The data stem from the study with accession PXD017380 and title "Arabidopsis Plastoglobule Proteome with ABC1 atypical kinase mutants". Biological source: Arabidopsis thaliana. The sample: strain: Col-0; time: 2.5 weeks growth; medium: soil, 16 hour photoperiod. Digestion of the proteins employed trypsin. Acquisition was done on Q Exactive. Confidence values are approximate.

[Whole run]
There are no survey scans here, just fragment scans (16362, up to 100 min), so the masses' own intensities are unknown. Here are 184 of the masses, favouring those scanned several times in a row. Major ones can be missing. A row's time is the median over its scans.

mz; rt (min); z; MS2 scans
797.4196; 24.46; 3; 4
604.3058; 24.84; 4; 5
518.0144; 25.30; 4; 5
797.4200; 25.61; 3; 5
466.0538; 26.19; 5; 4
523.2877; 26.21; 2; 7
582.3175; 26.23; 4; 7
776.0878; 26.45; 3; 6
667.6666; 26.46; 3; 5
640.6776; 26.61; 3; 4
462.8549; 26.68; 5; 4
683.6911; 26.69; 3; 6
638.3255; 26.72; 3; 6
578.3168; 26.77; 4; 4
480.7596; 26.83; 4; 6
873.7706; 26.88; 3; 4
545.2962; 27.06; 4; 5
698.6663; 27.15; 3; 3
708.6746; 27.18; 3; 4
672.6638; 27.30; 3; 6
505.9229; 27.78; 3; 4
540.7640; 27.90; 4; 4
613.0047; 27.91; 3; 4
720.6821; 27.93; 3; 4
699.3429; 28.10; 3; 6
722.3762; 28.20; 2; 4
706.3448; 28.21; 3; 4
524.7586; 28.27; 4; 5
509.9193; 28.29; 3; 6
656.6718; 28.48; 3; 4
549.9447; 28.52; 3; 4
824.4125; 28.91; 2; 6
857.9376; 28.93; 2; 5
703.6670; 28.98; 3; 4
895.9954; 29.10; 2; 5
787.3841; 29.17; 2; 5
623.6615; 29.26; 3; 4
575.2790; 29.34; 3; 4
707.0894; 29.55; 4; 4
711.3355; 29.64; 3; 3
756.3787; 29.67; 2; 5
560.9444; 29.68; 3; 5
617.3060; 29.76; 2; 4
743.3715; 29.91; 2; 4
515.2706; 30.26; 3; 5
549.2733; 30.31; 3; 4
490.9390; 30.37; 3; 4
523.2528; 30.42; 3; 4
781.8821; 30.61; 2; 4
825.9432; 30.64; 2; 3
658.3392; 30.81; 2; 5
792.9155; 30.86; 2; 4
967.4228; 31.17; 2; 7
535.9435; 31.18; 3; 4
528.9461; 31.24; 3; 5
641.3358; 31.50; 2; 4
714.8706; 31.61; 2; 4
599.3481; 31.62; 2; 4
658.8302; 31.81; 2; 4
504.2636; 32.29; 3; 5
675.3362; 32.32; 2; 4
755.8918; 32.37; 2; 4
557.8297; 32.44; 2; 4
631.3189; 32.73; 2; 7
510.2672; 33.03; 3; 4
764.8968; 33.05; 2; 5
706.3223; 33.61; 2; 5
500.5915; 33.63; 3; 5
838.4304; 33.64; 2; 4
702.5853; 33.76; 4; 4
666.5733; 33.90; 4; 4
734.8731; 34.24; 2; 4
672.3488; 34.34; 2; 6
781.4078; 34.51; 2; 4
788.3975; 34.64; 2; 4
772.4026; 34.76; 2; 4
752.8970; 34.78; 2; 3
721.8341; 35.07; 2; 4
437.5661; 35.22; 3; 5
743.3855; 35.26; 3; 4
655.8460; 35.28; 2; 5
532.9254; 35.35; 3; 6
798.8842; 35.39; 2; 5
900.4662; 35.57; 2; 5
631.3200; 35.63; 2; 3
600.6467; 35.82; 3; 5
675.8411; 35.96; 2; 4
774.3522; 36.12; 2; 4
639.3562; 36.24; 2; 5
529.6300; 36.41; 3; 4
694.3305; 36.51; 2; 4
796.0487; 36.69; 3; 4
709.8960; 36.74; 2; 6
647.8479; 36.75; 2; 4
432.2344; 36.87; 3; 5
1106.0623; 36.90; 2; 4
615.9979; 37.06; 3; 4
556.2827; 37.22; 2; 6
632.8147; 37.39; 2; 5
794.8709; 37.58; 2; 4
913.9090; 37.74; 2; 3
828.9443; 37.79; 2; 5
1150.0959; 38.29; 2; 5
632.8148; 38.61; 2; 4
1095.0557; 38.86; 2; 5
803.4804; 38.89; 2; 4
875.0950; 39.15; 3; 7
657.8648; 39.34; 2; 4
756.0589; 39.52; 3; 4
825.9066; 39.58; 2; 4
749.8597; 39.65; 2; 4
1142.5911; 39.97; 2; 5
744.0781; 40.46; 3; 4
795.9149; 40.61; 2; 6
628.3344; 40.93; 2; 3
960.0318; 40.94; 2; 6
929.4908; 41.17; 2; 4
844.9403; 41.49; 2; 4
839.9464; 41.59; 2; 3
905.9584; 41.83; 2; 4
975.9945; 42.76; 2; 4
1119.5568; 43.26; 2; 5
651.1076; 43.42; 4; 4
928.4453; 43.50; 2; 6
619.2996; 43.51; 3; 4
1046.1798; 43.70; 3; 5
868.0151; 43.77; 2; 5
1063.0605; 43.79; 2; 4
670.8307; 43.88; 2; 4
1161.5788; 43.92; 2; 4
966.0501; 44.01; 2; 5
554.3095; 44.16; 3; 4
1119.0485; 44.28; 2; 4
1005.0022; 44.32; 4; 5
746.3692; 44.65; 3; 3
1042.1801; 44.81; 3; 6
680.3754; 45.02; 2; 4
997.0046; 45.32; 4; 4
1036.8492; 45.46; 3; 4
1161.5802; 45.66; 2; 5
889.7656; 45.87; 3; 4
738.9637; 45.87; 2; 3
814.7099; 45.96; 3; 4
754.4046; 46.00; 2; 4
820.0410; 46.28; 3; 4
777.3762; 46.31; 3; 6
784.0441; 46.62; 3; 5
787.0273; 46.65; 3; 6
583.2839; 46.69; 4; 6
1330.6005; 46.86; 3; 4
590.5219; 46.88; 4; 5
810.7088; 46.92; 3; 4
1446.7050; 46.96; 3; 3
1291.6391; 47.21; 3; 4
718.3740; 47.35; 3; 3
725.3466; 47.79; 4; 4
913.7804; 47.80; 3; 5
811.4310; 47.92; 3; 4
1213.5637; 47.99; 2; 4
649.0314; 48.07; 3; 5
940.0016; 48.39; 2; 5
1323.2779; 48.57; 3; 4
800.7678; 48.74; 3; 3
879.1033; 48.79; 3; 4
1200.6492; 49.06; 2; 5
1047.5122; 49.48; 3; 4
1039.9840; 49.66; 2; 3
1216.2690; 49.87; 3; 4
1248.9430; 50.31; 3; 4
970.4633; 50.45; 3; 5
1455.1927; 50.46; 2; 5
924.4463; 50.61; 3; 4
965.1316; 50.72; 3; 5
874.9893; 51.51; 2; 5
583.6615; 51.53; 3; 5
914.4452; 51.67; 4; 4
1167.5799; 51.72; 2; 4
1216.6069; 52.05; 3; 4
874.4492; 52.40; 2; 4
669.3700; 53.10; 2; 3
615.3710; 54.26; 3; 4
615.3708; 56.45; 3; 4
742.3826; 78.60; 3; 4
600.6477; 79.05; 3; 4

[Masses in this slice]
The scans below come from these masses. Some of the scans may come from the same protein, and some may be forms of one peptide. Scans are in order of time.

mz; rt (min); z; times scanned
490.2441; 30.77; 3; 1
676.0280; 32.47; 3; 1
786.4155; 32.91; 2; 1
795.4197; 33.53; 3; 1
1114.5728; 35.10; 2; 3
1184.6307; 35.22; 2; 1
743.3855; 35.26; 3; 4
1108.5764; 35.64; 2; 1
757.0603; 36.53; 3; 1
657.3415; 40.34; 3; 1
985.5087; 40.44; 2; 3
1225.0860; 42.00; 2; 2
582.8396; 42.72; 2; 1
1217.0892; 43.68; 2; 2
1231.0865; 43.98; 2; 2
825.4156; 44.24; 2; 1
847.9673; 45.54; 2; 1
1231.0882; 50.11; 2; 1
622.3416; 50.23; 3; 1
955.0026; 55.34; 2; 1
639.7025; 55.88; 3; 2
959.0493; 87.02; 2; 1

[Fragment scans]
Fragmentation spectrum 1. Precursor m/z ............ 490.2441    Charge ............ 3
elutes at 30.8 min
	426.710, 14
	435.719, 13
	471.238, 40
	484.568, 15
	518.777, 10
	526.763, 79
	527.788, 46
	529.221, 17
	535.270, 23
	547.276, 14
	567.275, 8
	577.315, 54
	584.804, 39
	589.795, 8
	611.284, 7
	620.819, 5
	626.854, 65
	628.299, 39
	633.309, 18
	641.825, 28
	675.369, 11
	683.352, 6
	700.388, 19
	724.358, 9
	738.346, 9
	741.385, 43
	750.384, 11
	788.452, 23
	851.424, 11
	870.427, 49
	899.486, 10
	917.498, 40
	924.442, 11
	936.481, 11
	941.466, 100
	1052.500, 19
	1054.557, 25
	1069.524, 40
Interpreted peaks:
628.299  y(4)+
741.385  y(5)+ +I
870.427  y(6)+ +E
435.719  y(6)++
941.466  y(7)+ +A
471.238  y(7)++
1069.524  y(8)+ +Q
535.270  y(8)++
584.804  y(9)++ +V
641.825  y(10)++ +N
611.284  y(4)-NH3+
724.358  y(5)-NH3+
426.710  y(6)-H2O++
924.442  y(7)-NH3+
1052.500  y(8)-NH3+
633.309  y(10)-NH3++
484.568  p-NH3+++
567.275  internal IVH(+57.02)C(+57.02)
Plausible peptides:
- WNVQAEIVH(+57.02)C(+57.02)R, probability 70%
- something unlisted, probability 30%

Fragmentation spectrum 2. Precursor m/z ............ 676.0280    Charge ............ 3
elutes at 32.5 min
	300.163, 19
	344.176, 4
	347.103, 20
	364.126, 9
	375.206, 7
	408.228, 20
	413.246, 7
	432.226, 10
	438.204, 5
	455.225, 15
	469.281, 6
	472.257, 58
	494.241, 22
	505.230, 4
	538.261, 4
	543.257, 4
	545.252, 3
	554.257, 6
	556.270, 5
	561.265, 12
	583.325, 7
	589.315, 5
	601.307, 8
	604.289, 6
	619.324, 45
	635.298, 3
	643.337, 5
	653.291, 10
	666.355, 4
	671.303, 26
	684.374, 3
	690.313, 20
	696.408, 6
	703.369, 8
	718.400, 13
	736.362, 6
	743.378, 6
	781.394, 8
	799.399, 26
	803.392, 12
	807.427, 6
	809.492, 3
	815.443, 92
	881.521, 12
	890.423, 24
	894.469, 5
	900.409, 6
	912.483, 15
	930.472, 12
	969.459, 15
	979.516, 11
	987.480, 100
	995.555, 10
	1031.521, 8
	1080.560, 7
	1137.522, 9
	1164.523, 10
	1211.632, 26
Interpreted peaks:
375.206  y(3)+ +NNK
472.257  y(4)+ +P
619.324  y(5)+ +F
718.400  y(6)+ +V
815.443  y(7)+ +P
408.228  y(7)++
930.472  y(8)+ +D
1031.521  y(9)+ +T
743.378  y(14)++
807.427  y(15)++ +K
300.163  b(3)+ +ADI
413.246  b(4)+ +I
881.521  b(9)+
995.555  b(10)+ +N
1211.632  b(12)+ +TD
455.225  y(4)-NH3+
912.483  y(8)-H2O+
Plausible peptides:
- ADIIKPGSVNTDPVFPNNK, probability 99%

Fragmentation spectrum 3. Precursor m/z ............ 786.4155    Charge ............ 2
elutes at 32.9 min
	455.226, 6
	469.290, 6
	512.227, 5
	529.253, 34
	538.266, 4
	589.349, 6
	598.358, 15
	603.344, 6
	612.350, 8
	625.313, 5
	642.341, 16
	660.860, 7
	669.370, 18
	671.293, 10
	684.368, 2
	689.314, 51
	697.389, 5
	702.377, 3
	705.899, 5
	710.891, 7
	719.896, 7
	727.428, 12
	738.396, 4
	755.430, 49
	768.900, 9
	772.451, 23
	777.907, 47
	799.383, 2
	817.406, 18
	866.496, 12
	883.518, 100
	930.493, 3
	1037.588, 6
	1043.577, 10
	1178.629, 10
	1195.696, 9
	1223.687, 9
Interpreted peaks:
689.314  y(7)+
817.406  y(8)+ +K
930.493  y(9)+ +I
1043.577  y(10)+ +I
529.253  b(4)+
642.341  b(5)+ +I
755.430  b(6)+ +I
883.518  b(7)+ +K
1037.588  b(9)+ +PG
1223.687  b(11)+ +SV
612.350  b(11)++
669.370  b(12)++ +N
719.896  b(13)++ +T
512.227  b(4)-NH3+
625.313  b(5)-NH3+
738.396  b(6)-NH3+
866.496  b(7)-NH3+
603.344  b(11)-H2O++
660.860  b(12)-NH3++
710.891  b(13)-H2O++
727.428  a(6)+
1195.696  a(11)+
777.907  p-NH3++
455.226  internal PGSVN
Plausible peptides:
- RWADIIKPGSVNTD, probability 99%

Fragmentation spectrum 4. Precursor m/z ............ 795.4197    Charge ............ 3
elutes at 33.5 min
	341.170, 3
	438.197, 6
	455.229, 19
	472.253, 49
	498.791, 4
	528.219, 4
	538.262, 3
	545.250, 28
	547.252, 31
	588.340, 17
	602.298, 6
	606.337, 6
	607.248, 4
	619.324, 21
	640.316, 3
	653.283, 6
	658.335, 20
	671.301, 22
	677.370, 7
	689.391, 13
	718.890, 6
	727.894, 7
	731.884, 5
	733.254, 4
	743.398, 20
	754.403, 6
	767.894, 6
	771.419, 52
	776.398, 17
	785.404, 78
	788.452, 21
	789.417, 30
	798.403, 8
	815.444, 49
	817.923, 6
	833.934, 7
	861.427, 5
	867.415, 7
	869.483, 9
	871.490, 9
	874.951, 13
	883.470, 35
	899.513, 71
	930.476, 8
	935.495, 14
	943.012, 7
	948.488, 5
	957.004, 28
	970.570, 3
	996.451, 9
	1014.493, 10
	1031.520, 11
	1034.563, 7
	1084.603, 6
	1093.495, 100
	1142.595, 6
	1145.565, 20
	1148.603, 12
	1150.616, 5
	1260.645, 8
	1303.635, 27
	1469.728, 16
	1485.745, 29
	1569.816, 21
Relative to scan 2, the neutral mass is about 358.18 Da heavier. Shared peaks include that scan's y(4)+, y(5)+, y(7)+, y(8)+ and y(9)+. Moved by the same mass: scan 2's b(3)+ to 658.335 (b(5)+ here), b(4)+ to 771.419 (b(6)+ here), b(12)+ to 1569.816 (b(14)+ here).
Interpreted peaks:
472.253  y(4)+
619.324  y(5)+ +F
815.444  y(7)+ +PV
930.476  y(8)+ +D
1031.520  y(9)+ +T
1145.565  y(10)+ +N
1485.745  y(14)+
545.250  b(4)+
658.335  b(5)+ +I
771.419  b(6)+ +I
899.513  b(7)+ +K
498.791  b(8)++ +P
677.370  b(12)++
727.894  b(13)++ +T
1569.816  b(14)+ +D
785.404  b(14)++
833.934  b(15)++ +P
883.470  b(16)++ +V
957.004  b(17)++ +F
455.229  y(4)-NH3+
602.298  y(5)-NH3+
1014.493  y(9)-NH3+
341.170  b(2)-H2O+
528.219  b(4)-NH3+
718.890  b(13)-H2O++
776.398  b(14)-H2O++
874.951  b(16)-NH3++
948.488  b(17)-NH3++
789.417  p-H2O+++
Plausible peptides:
- RW(+15.99)ADIIKPGSVNTDPVFPNNK, probability 70%
- something unlisted, probability 30%

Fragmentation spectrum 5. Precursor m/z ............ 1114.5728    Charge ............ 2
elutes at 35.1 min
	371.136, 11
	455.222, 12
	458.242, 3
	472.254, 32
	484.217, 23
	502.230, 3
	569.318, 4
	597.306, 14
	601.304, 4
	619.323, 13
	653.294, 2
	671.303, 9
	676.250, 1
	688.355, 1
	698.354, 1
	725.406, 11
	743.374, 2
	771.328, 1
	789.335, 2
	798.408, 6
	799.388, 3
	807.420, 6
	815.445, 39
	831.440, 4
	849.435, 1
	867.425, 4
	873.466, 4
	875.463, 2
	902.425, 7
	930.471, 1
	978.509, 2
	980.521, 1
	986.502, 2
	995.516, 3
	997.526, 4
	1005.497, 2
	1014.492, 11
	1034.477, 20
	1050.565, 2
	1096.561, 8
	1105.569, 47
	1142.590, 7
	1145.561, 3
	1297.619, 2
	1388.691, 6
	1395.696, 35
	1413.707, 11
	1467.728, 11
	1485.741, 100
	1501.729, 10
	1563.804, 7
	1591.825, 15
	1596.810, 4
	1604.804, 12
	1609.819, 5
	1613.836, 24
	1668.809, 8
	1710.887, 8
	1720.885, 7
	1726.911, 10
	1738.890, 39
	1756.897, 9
Interpreted peaks:
472.254  y(4)+
619.323  y(5)+ +F
815.445  y(7)+ +PV
930.471  y(8)+ +D
1145.561  y(10)+ +NT
1388.691  y(13)+ +GSV
1485.741  y(14)+ +P
743.374  y(14)++
1613.836  y(15)+ +K
807.420  y(15)++
1726.911  y(16)+ +I
502.230  b(4)+
1413.707  b(13)+
1609.819  b(15)+ +PV
1756.897  b(16)+ +F
455.222  y(4)-NH3+
1014.492  y(9)-NH3+
1467.728  y(14)-H2O+
1596.810  y(15)-NH3+
371.136  b(3)-H2O+
484.217  b(4)-H2O+
597.306  b(5)-H2O+
725.406  b(6)-H2O+
1395.696  b(13)-H2O+
698.354  b(13)-H2O++
1591.825  b(15)-H2O+
1738.890  b(16)-H2O+
1105.569  p-H2O++
458.242  internal VFPN
Plausible peptides:
- W(+15.99)ADIIKPGSVNTDPVFPNNK, probability 40%
- something unlisted, probability 60%

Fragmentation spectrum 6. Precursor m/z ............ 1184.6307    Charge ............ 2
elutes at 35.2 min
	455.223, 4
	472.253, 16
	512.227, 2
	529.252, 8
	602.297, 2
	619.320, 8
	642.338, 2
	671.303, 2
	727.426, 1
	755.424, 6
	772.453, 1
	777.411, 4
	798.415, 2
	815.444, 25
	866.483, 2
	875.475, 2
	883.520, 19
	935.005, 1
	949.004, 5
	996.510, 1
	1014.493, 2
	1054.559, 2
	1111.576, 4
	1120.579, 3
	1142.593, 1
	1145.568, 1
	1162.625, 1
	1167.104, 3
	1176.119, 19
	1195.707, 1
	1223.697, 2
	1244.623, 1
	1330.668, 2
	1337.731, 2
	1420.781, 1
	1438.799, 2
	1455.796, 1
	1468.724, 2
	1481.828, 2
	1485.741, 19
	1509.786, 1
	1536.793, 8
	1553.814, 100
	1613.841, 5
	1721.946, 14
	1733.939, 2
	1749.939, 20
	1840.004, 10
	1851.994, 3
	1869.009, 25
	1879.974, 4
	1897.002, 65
Relative to scan 2, this peptide measures about 342.18 Da heavier. The peaks in common include scan 2's y(4)+, y(5)+ and y(7)+. Shifted by that mass: scan 2's b(3)+ to 642.338 (b(5)+ here), b(4)+ to 755.424 (b(6)+ here), b(9)+ to 1223.697 (b(11)+ here), b(10)+ to 1337.731 (b(12)+ here), b(12)+ to 1553.814 (b(14)+ here).
Interpreted peaks:
472.253  y(4)+
619.320  y(5)+ +F
815.444  y(7)+ +PV
1145.568  y(10)+ +NTD
1244.623  y(11)+ +V
1485.741  y(14)+ +PGS
1613.841  y(15)+ +K
1840.004  y(17)+ +II
529.252  b(4)+
642.338  b(5)+ +I
755.424  b(6)+ +I
883.520  b(7)+ +K
1223.697  b(11)+
1337.731  b(12)+ +N
1438.799  b(13)+ +T
1553.814  b(14)+ +D
777.411  b(14)++
1749.939  b(16)+ +PV
875.475  b(16)++
1897.002  b(17)+ +F
949.004  b(17)++
1054.559  b(19)++ +PN
1111.576  b(20)++ +N
455.223  y(4)-NH3+
602.297  y(5)-NH3+
798.415  y(7)-NH3+
1014.493  y(9)-NH3+
1468.724  y(14)-NH3+
512.227  b(4)-NH3+
866.483  b(7)-NH3+
1420.781  b(13)-H2O+
1536.793  b(14)-NH3+
1879.974  b(17)-NH3+
727.426  a(6)+
1195.707  a(11)+
1721.946  a(16)+
1869.009  a(17)+
1176.119  p-NH3++
Plausible peptides:
- RWADIIKPGSVNTDPVFPNNK, probability 99%

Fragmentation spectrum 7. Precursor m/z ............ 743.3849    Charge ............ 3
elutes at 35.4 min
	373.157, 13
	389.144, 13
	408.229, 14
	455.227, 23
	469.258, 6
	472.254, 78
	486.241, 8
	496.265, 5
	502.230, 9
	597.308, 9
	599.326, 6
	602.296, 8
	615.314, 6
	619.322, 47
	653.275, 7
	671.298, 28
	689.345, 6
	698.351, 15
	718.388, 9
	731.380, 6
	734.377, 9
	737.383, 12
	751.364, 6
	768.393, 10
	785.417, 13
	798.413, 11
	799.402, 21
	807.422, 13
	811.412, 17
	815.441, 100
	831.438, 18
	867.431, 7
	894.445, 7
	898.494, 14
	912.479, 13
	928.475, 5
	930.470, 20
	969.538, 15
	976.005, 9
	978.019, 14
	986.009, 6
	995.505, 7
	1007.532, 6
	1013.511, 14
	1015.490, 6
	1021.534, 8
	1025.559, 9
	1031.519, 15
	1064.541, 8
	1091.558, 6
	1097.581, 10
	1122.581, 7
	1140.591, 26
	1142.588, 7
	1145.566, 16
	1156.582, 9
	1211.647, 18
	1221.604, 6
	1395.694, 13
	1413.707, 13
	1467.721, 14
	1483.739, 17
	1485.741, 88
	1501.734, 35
Interpreted peaks:
472.254  y(4)+
619.322  y(5)+ +F
718.388  y(6)+ +V
815.441  y(7)+ +P
408.229  y(7)++
930.470  y(8)+ +D
1031.519  y(9)+ +T
1145.566  y(10)+ +N
1485.741  y(14)+
807.422  y(15)++ +K
978.019  y(18)++ +DII
389.144  b(3)+ +W(+15.99)AD
502.230  b(4)+ +I
615.314  b(5)+ +I
599.326  b(11)++
1413.707  b(13)+ +TD
455.227  y(4)-NH3+
602.296  y(5)-NH3+
798.413  y(7)-NH3+
1013.511  y(9)-H2O+
1467.721  y(14)-H2O+
734.377  y(14)-H2O++
597.308  b(5)-H2O+
1395.694  b(13)-H2O+
698.351  b(13)-H2O++
737.383  p-H2O+++
Plausible peptides:
- W(+15.99)ADIIKPGSVNTDPVFPNNK, probability 35%
- something unlisted, probability 65%

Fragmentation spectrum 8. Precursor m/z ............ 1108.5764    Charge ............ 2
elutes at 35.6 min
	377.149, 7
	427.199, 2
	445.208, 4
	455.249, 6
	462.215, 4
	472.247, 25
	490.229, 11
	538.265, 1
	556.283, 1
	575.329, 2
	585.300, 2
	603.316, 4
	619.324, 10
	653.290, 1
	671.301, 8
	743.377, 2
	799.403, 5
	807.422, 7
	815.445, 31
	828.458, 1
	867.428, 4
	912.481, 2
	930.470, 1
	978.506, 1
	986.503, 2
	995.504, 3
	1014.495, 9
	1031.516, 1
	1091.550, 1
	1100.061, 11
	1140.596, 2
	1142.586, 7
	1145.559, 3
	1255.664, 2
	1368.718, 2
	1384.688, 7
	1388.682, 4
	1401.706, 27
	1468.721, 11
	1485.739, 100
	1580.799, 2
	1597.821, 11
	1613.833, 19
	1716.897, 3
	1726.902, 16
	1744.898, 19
Against scan 6, this peptide measures about 152.11 Da lighter. The peaks in common include that scan's y(4)+, y(5)+, y(7)+, y(10)+, y(14)+ and y(15)+. Shifted by that mass: scan 6's b(4)+ to 377.149 (b(3)+ here), b(5)+ to 490.229 (b(4)+ here), b(6)+ to 603.316 (b(5)+ here), b(14)+ to 1401.706 (b(13)+ here), b(16)+ to 1597.821 (b(15)+ here).
Interpreted peaks:
472.247  y(4)+
619.324  y(5)+ +F
815.445  y(7)+ +PV
930.470  y(8)+ +D
1031.516  y(9)+ +T
1145.559  y(10)+ +N
1388.682  y(13)+ +GSV
1485.739  y(14)+ +P
743.377  y(14)++
1613.833  y(15)+ +K
807.422  y(15)++
1726.902  y(16)+ +I
377.149  b(3)+ +W(+3.99)AD
490.229  b(4)+ +I
603.316  b(5)+ +I
828.458  b(7)+ +KP
1401.706  b(13)+
1597.821  b(15)+ +PV
799.403  b(15)++
1744.898  b(16)+ +F
978.506  b(18)++ +PN
1014.495  y(9)-NH3+
1468.721  y(14)-NH3+
585.300  b(5)-H2O+
1384.688  b(13)-NH3+
1580.799  b(15)-NH3+
912.481  b(17)-H2O++
1716.897  a(16)+
1100.061  p-NH3++
Plausible peptides:
- W(+3.99)ADIIKPGSVNTDPVFPNNK, probability 85%
- something unlisted, probability 15%

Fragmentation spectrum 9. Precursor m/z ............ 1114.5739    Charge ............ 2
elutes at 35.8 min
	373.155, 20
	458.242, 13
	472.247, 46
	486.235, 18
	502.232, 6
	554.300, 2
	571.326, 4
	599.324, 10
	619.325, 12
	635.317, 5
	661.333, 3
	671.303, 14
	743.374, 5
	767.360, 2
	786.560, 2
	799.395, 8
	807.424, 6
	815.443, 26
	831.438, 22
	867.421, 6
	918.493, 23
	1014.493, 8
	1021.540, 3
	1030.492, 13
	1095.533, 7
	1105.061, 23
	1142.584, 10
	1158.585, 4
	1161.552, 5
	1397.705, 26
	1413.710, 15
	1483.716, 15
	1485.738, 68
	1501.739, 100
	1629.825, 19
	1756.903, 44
Interpreted peaks:
619.325  y(5)+
815.443  y(7)+ +PV
1501.739  y(14)+
1629.825  y(15)+ +K
1021.540  y(19)++
373.155  b(3)+ +WAD
486.235  b(4)+ +I
599.324  b(5)+ +I
1413.710  b(13)+
1756.903  b(16)+ +PVF
1014.493  y(9)-NH3+
1483.716  y(14)-H2O+
458.242  a(4)+
571.326  a(5)+
Plausible peptides:
- WADIIKP(+15.99)GSVNTDPVFPNNK, probability 30%
- WADIIKPGSVNTDP(+15.99)VFPNNK, probability 10%
- something unlisted, probability 60%

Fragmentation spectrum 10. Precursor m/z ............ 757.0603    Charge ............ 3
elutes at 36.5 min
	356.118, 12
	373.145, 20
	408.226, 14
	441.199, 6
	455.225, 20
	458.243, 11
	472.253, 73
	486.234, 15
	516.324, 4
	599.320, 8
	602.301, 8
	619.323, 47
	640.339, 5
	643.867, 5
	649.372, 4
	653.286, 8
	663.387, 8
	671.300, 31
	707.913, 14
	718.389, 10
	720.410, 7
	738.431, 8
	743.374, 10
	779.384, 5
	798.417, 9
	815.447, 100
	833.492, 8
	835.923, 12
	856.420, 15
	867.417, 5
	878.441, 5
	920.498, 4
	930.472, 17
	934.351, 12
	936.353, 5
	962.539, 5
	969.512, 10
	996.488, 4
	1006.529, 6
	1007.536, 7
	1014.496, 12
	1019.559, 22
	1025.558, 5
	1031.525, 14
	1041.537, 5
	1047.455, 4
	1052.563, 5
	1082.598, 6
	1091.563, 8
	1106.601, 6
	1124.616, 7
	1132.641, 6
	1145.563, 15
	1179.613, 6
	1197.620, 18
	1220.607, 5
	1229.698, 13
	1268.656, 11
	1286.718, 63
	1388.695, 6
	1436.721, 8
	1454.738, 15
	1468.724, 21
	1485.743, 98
Against scan 8, this peptide measures about 53.02 Da heavier. Recurring here: that scan's y(5)+, y(7)+, y(8)+, y(9)+, y(10)+, y(13)+, y(14)+ and y(14)++. Moved by the same mass: scan 8's b(13)+ to 1454.738.
Interpreted peaks:
472.253  y(4)+
619.323  y(5)+ +F
718.389  y(6)+ +V
815.447  y(7)+ +P
408.226  y(7)++
930.472  y(8)+ +D
1031.525  y(9)+ +T
1145.563  y(10)+ +N
1388.695  y(13)+ +GSV
1485.743  y(14)+ +P
743.374  y(14)++
835.923  y(15)++ +K(+57.02)
1006.529  y(18)++ +DII
486.234  b(4)+
599.320  b(5)+ +I
1025.558  b(9)+
1124.616  b(10)+ +V
1454.738  b(13)+ +NTD
455.225  y(4)-NH3+
602.301  y(5)-NH3+
798.417  y(7)-NH3+
1014.496  y(9)-NH3+
1468.724  y(14)-NH3+
920.498  b(8)-H2O+
1007.536  b(9)-H2O+
1106.601  b(10)-H2O+
1436.721  b(13)-H2O+
458.243  a(4)+
Plausible peptides:
- WADIIK(+57.02)PGSVNTDPVFPNNK, probability 90%

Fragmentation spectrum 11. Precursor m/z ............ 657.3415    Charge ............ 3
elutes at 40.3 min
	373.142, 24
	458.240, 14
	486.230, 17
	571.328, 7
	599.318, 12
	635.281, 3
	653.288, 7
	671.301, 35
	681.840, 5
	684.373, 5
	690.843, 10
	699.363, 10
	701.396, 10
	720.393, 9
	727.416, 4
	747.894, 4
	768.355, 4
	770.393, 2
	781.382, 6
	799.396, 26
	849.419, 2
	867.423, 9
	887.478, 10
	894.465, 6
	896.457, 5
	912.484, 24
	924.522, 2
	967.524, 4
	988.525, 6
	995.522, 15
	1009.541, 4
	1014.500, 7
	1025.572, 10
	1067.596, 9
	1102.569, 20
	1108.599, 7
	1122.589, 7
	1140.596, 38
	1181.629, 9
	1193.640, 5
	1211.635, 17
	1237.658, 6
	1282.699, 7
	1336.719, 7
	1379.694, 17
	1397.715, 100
Interpreted peaks:
486.230  b(4)+
599.318  b(5)+ +I
727.416  b(6)+ +K
1067.596  b(10)+
1181.629  b(11)+ +N
1282.699  b(12)+ +T
1397.715  b(13)+ +D
699.363  b(13)++
747.894  b(14)++ +P
458.240  y(4)-H2O+
671.301  y(6)-NH3+
1379.694  b(13)-H2O+
690.843  b(13)-NH3++
571.328  a(5)+
Plausible peptides:
- WADIIKPGSVNTDPVFPN, probability 80%
- something unlisted, probability 20%

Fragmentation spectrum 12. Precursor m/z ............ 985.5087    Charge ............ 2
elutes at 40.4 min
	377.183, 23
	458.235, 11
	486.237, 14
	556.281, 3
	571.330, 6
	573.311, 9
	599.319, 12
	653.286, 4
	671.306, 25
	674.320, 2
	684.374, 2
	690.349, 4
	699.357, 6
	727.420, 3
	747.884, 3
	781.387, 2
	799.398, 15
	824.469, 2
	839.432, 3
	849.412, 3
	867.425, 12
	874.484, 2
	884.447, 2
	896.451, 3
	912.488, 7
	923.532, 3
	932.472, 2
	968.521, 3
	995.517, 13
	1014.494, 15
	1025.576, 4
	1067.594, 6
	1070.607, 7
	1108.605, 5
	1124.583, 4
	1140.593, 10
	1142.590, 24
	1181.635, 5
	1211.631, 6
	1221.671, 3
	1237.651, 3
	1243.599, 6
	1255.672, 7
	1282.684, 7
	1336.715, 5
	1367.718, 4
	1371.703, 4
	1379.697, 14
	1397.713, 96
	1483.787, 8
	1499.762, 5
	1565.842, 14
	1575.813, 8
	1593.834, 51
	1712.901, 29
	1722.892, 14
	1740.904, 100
Interpreted peaks:
377.183  y(3)+ +FPN
573.311  y(5)+ +PV
1243.599  y(12)+
1371.703  y(13)+ +K
1712.901  y(16)+ +DII
486.237  b(4)+
599.319  b(5)+ +I
727.420  b(6)+ +K
824.469  b(7)+ +P
968.521  b(9)+ +GS
1067.594  b(10)+ +V
1181.635  b(11)+ +N
1282.684  b(12)+ +T
1397.713  b(13)+ +D
699.357  b(13)++
747.884  b(14)++ +P
1593.834  b(15)+ +V
1740.904  b(16)+ +F
556.281  y(5)-NH3+
671.306  y(6)-NH3+
1379.697  b(13)-H2O+
690.349  b(13)-H2O++
1575.813  b(15)-H2O+
1722.892  b(16)-H2O+
571.330  a(5)+
1565.842  a(15)+
Plausible peptides:
- WADIIKPGSVNTDPVFPN, probability 99%

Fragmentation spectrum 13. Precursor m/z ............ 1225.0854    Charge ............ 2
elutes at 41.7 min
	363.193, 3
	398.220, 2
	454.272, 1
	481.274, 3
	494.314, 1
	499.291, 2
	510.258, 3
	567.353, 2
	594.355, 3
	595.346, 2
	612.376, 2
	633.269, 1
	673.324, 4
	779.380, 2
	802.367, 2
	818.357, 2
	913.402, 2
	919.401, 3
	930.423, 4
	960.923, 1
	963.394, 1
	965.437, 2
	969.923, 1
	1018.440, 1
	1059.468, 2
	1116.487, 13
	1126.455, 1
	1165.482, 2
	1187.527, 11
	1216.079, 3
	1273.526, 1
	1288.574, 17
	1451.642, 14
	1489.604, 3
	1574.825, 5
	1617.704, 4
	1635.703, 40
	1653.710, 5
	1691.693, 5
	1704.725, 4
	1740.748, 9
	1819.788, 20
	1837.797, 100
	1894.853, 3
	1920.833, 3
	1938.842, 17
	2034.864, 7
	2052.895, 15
Interpreted peaks:
363.193  y(3)+ +TDK
510.258  y(4)+ +F
673.324  y(5)+ +Y
802.367  y(6)+ +E
930.423  y(7)+ +Q
1059.468  y(8)+ +E
1116.487  y(9)+ +G
1187.527  y(10)+ +A
1288.574  y(11)+ +T
1451.642  y(12)+ +Y
1653.710  y(13)+ +W(+15.99)
1740.748  y(14)+ +S
1837.797  y(15)+ +P
919.401  y(15)++
1938.842  y(16)+ +T
969.923  y(16)++
2052.895  y(17)+ +N
612.376  b(6)+
913.402  y(7)-NH3+
1635.703  y(13)-H2O+
818.357  y(13)-H2O++
1819.788  y(15)-H2O+
1920.833  y(16)-H2O+
960.923  y(16)-H2O++
2034.864  y(17)-H2O+
1018.440  y(17)-NH3++
594.355  b(6)-H2O+
595.346  b(6)-NH3+
1216.079  p-H2O++
Plausible peptides:
- IGILNTPSW(+15.99)YTAGEQEYFTDK, probability 90%

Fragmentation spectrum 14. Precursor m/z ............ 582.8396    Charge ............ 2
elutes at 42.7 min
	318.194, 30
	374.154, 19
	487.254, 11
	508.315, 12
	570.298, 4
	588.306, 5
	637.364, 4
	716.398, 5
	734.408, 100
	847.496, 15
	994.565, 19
Interpreted peaks:
508.315  y(4)+
637.364  y(5)+ +E
734.408  y(6)+ +P
847.496  y(7)+ +I
994.565  y(8)+ +F
716.398  y(6)-H2O+
487.254  internal FIPE
588.306  internal PEFLT
Plausible peptides:
- GIFIPEFLTK, probability 99%

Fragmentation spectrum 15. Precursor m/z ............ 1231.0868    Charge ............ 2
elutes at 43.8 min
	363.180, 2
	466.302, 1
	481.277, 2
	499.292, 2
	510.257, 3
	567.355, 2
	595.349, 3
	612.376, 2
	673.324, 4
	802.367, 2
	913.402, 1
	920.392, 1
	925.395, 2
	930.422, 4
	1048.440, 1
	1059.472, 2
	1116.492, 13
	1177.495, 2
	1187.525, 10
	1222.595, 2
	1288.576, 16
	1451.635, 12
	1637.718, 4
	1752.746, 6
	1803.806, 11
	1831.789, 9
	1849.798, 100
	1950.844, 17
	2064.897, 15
Relative to scan 13, the neutral mass is about 12.00 Da heavier. Recurring here: scan 13's y(5)+, y(6)+, y(7)+, y(8)+, y(9)+, y(10)+, y(11)+ and y(12)+. Moved by the same mass, divided by the ion's charge: scan 13's y(14)+ to 1752.746, y(15)+ to 1849.798, y(15)++ to 925.395, y(16)+ to 1950.844, y(17)+ to 2064.897.
Interpreted peaks:
510.257  y(4)+
673.324  y(5)+ +Y
802.367  y(6)+ +E
930.422  y(7)+ +Q
1059.472  y(8)+ +E
1116.492  y(9)+ +G
1187.525  y(10)+ +A
1288.576  y(11)+ +T
1451.635  y(12)+ +Y
1637.718  y(13)+ +W
1752.746  y(14)+ +S(+27.99)
1849.798  y(15)+ +P
925.395  y(15)++
1950.844  y(16)+ +T
2064.897  y(17)+ +N
612.376  b(6)+
913.402  y(7)-NH3+
1831.789  y(15)-H2O+
595.349  b(6)-NH3+
Plausible peptides:
- IGILNTPS(+27.99)WYTAGEQEYFTDK, probability 90%

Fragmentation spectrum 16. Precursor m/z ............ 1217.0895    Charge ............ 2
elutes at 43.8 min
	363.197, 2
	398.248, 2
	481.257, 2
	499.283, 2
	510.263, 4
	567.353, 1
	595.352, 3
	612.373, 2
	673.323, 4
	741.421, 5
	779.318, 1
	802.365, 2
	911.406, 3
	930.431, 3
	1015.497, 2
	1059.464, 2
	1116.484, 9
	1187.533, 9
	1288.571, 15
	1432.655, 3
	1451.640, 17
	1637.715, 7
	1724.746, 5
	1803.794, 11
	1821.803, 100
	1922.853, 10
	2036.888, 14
Against scan 13, the neutral mass is about 15.99 Da lighter. The peaks in common include scan 13's y(5)+, y(6)+, y(7)+, y(8)+, y(9)+, y(10)+, y(11)+ and y(12)+. Shifted by that mass, divided by the ion's charge: that scan's y(13)+ to 1637.715, y(14)+ to 1724.746, y(15)+ to 1821.803, y(15)++ to 911.406, y(16)+ to 1922.853.
Interpreted peaks:
510.263  y(4)+
673.323  y(5)+ +Y
802.365  y(6)+ +E
930.431  y(7)+ +Q
1059.464  y(8)+ +E
1116.484  y(9)+ +G
1187.533  y(10)+ +A
1288.571  y(11)+ +T
1451.640  y(12)+ +Y
1637.715  y(13)+ +W
1724.746  y(14)+ +S
1821.803  y(15)+ +P
911.406  y(15)++
1922.853  y(16)+ +T
2036.888  y(17)+ +N
612.373  b(6)+
1803.794  y(15)-H2O+
595.352  b(6)-NH3+
Plausible peptides:
- IGILNTPSWYTAGEQEYFTDK, probability 99%

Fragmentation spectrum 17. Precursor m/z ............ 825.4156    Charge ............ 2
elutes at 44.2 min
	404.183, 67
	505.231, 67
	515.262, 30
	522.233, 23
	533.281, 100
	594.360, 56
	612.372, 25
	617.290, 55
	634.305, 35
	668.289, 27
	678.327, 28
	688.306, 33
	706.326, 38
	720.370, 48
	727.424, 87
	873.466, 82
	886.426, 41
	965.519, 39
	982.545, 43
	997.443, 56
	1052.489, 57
Relative to scan 16, this peptide measures about 783.35 Da lighter. Recurring here: that scan's b(6)+. Shifted by that mass: that scan's y(10)+ to 404.183 (y(4)+ here), y(11)+ to 505.231 (y(5)+ here), y(12)+ to 668.289 (y(6)+ here).
Interpreted peaks:
404.183  y(4)+
505.231  y(5)+ +T
668.289  y(6)+ +Y
612.372  b(6)+
982.545  b(9)+ +PSW
594.360  b(6)-H2O+
965.519  b(9)-NH3+
706.326  internal PSWYTA
Plausible peptides:
- IGILNTPSWYTAGEQ, probability 90%

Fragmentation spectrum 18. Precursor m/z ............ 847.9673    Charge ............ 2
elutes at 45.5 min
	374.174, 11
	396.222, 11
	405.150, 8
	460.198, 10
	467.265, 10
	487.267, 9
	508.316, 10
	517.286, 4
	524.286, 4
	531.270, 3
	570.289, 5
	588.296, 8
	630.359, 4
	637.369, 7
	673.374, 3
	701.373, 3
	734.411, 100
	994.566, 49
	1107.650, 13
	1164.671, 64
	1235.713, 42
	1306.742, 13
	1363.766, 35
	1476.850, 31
Compared with scan 14, this peptide measures about 530.26 Da heavier. The peaks in common include scan 14's y(4)+, y(6)+ and y(8)+.
Interpreted peaks:
508.316  y(4)+
734.411  y(6)+ +PE
994.566  y(8)+ +FI
1107.650  y(9)+ +I
1164.671  y(10)+ +G
1235.713  y(11)+ +A
1306.742  y(12)+ +A
1363.766  y(13)+ +G
1476.850  y(14)+ +L
701.373  b(8)+
467.265  b(6)-CH4SO+
524.286  b(7)-CH4SO+
637.369  b(8)-CH4SO+
673.374  a(8)+
374.174  internal PEF
Plausible peptides:
- AM(+15.99)LGAAGIFIPEFLTK, probability 99%

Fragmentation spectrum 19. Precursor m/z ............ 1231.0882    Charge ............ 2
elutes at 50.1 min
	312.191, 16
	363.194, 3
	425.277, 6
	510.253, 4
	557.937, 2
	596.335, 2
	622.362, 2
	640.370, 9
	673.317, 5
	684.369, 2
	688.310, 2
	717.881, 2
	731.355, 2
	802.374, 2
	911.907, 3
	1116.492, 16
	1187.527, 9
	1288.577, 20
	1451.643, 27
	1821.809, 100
Same precursor as scan 15, but 6 min later. A modification may sit on another residue here, which would move the fragments between the two sites. Shared peaks include scan 15's y(4)+, y(5)+, y(6)+, y(9)+, y(10)+, y(11)+ and y(12)+.
Interpreted peaks:
363.194  y(3)+ +TDK
510.253  y(4)+ +F
673.317  y(5)+ +Y
802.374  y(6)+ +E
1116.492  y(9)+ +GEQ
1187.527  y(10)+ +A
1288.577  y(11)+ +T
1451.643  y(12)+ +Y
1821.809  y(15)+ +PSW
312.191  b(3)+ +(+27.99)-IGI
425.277  b(4)+ +L
640.370  b(6)+ +NT
622.362  b(6)-H2O+
Plausible peptides:
- (+27.99)-IGILNTPSWYTAGEQEYFTDK, probability 85%
- something unlisted, probability 15%

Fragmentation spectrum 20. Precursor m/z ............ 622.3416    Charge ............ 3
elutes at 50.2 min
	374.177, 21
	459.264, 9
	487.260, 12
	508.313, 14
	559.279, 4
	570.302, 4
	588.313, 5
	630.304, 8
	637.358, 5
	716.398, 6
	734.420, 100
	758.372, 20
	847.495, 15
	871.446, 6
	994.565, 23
Against scan 14, the neutral mass is about 700.34 Da heavier. Shared peaks include that scan's y(4)+, y(5)+, y(6)+, y(7)+ and y(8)+.
Interpreted peaks:
508.313  y(4)+
637.358  y(5)+ +E
734.420  y(6)+ +P
847.495  y(7)+ +I
994.565  y(8)+ +F
559.279  b(5)+
630.304  b(6)+ +A
758.372  b(8)+ +AG
871.446  b(9)+ +I
716.398  y(6)-H2O+
487.260  internal FIPE
Plausible peptides:
- WAMLGAAGIFIPEFLTK, probability 99%

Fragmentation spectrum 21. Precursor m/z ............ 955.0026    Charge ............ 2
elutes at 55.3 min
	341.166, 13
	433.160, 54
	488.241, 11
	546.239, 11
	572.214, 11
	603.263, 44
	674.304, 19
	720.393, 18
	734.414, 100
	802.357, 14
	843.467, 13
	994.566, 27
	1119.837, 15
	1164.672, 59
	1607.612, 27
Relative to scan 20, the neutral mass is about 43.99 Da heavier. The peaks in common include scan 20's y(6)+ and y(8)+. Shifted by that mass: that scan's b(5)+ to 603.263, b(6)+ to 674.304, b(8)+ to 802.357.
Interpreted peaks:
734.414  y(6)+
994.566  y(8)+ +FI
1164.672  y(10)+ +GI
433.160  b(3)+ +(+27.99)-WAM(+15.99)
546.239  b(4)+ +L
603.263  b(5)+ +G
674.304  b(6)+ +A
802.357  b(8)+ +AG
Plausible peptides:
- (+27.99)-WAM(+15.99)LGAAGIFIPEFLTK, probability 70%
- (+27.99)-W(+15.99)AMLGAAGIFIPEFLTK, probability 20%

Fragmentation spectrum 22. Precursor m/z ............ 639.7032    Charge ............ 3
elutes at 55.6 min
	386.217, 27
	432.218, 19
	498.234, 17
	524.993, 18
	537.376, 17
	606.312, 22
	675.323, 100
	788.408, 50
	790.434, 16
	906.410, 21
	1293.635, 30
Interpreted peaks:
432.218  y(4)+
675.323  y(6)+ +GW
788.408  y(7)+ +I
790.434  b(7)+
Plausible peptides:
- TTLFVVELILIGWAEGR, probability 90%

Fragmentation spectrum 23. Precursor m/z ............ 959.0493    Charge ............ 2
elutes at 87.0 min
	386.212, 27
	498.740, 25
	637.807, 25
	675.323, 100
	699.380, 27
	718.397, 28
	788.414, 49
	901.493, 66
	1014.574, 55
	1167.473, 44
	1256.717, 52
Interpreted peaks:
675.323  y(6)+
788.414  y(7)+ +I
901.493  y(8)+ +L
1014.574  y(9)+ +I
1256.717  y(11)+ +EL
Plausible peptides:
- TTLFVVELILIGWAEGR, probability 90%

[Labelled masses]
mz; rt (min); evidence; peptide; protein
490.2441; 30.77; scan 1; WNVQAEIVH(+57.02)C(+57.02)R (uncertain); LHCA2, if the peptide is right
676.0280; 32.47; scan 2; ADIIKPGSVNTDPVFPNNK; LHCA2
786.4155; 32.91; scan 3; RWADIIKPGSVNTD; LHCA2
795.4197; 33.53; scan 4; RW(+15.99)ADIIKPGSVNTDPVFPNNK (uncertain); LHCA2, if the peptide is right
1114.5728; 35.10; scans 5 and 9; W(+15.99)ADIIKPGSVNTDPVFPNNK (only a guess); LHCA2, if the peptide is right
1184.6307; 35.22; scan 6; RWADIIKPGSVNTDPVFPNNK; LHCA2
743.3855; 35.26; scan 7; W(+15.99)ADIIKPGSVNTDPVFPNNK (only a guess); LHCA2, if the peptide is right
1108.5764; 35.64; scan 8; W(+3.99)ADIIKPGSVNTDPVFPNNK; LHCA2
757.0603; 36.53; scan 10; WADIIK(+57.02)PGSVNTDPVFPNNK; LHCA2
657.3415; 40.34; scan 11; WADIIKPGSVNTDPVFPN (uncertain); LHCA2, if the peptide is right
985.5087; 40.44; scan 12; WADIIKPGSVNTDPVFPN; LHCA2
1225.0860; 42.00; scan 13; IGILNTPSW(+15.99)YTAGEQEYFTDK; LHCA2
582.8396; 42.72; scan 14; GIFIPEFLTK; LHCA2
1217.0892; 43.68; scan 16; IGILNTPSWYTAGEQEYFTDK; LHCA2
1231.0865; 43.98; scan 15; IGILNTPS(+27.99)WYTAGEQEYFTDK; LHCA2
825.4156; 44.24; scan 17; IGILNTPSWYTAGEQ; LHCA2
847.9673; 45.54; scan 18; AM(+15.99)LGAAGIFIPEFLTK; LHCA2
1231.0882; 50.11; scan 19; (+27.99)-IGILNTPSWYTAGEQEYFTDK; LHCA2
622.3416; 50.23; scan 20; WAMLGAAGIFIPEFLTK; LHCA2
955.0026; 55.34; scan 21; (+27.99)-WAM(+15.99)LGAAGIFIPEFLTK (site uncertain); LHCA2
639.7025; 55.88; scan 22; TTLFVVELILIGWAEGR; LHCA2
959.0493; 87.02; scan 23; TTLFVVELILIGWAEGR; LHCA2

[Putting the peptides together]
- Scans 2, 3, 6, 8, 10, 12, 13, 14, 15, 16, 17, 18, 19, 20, 21, 22 and 23: 11 peptides of Photosystem I chlorophyll a/b-binding protein 2, chloroplastic (LHCA2, Q9SYW8). These scans cover residues 100-175 of its 257 residues. Scans 1, 4, 5, 7, 9 and 11 may belong here too.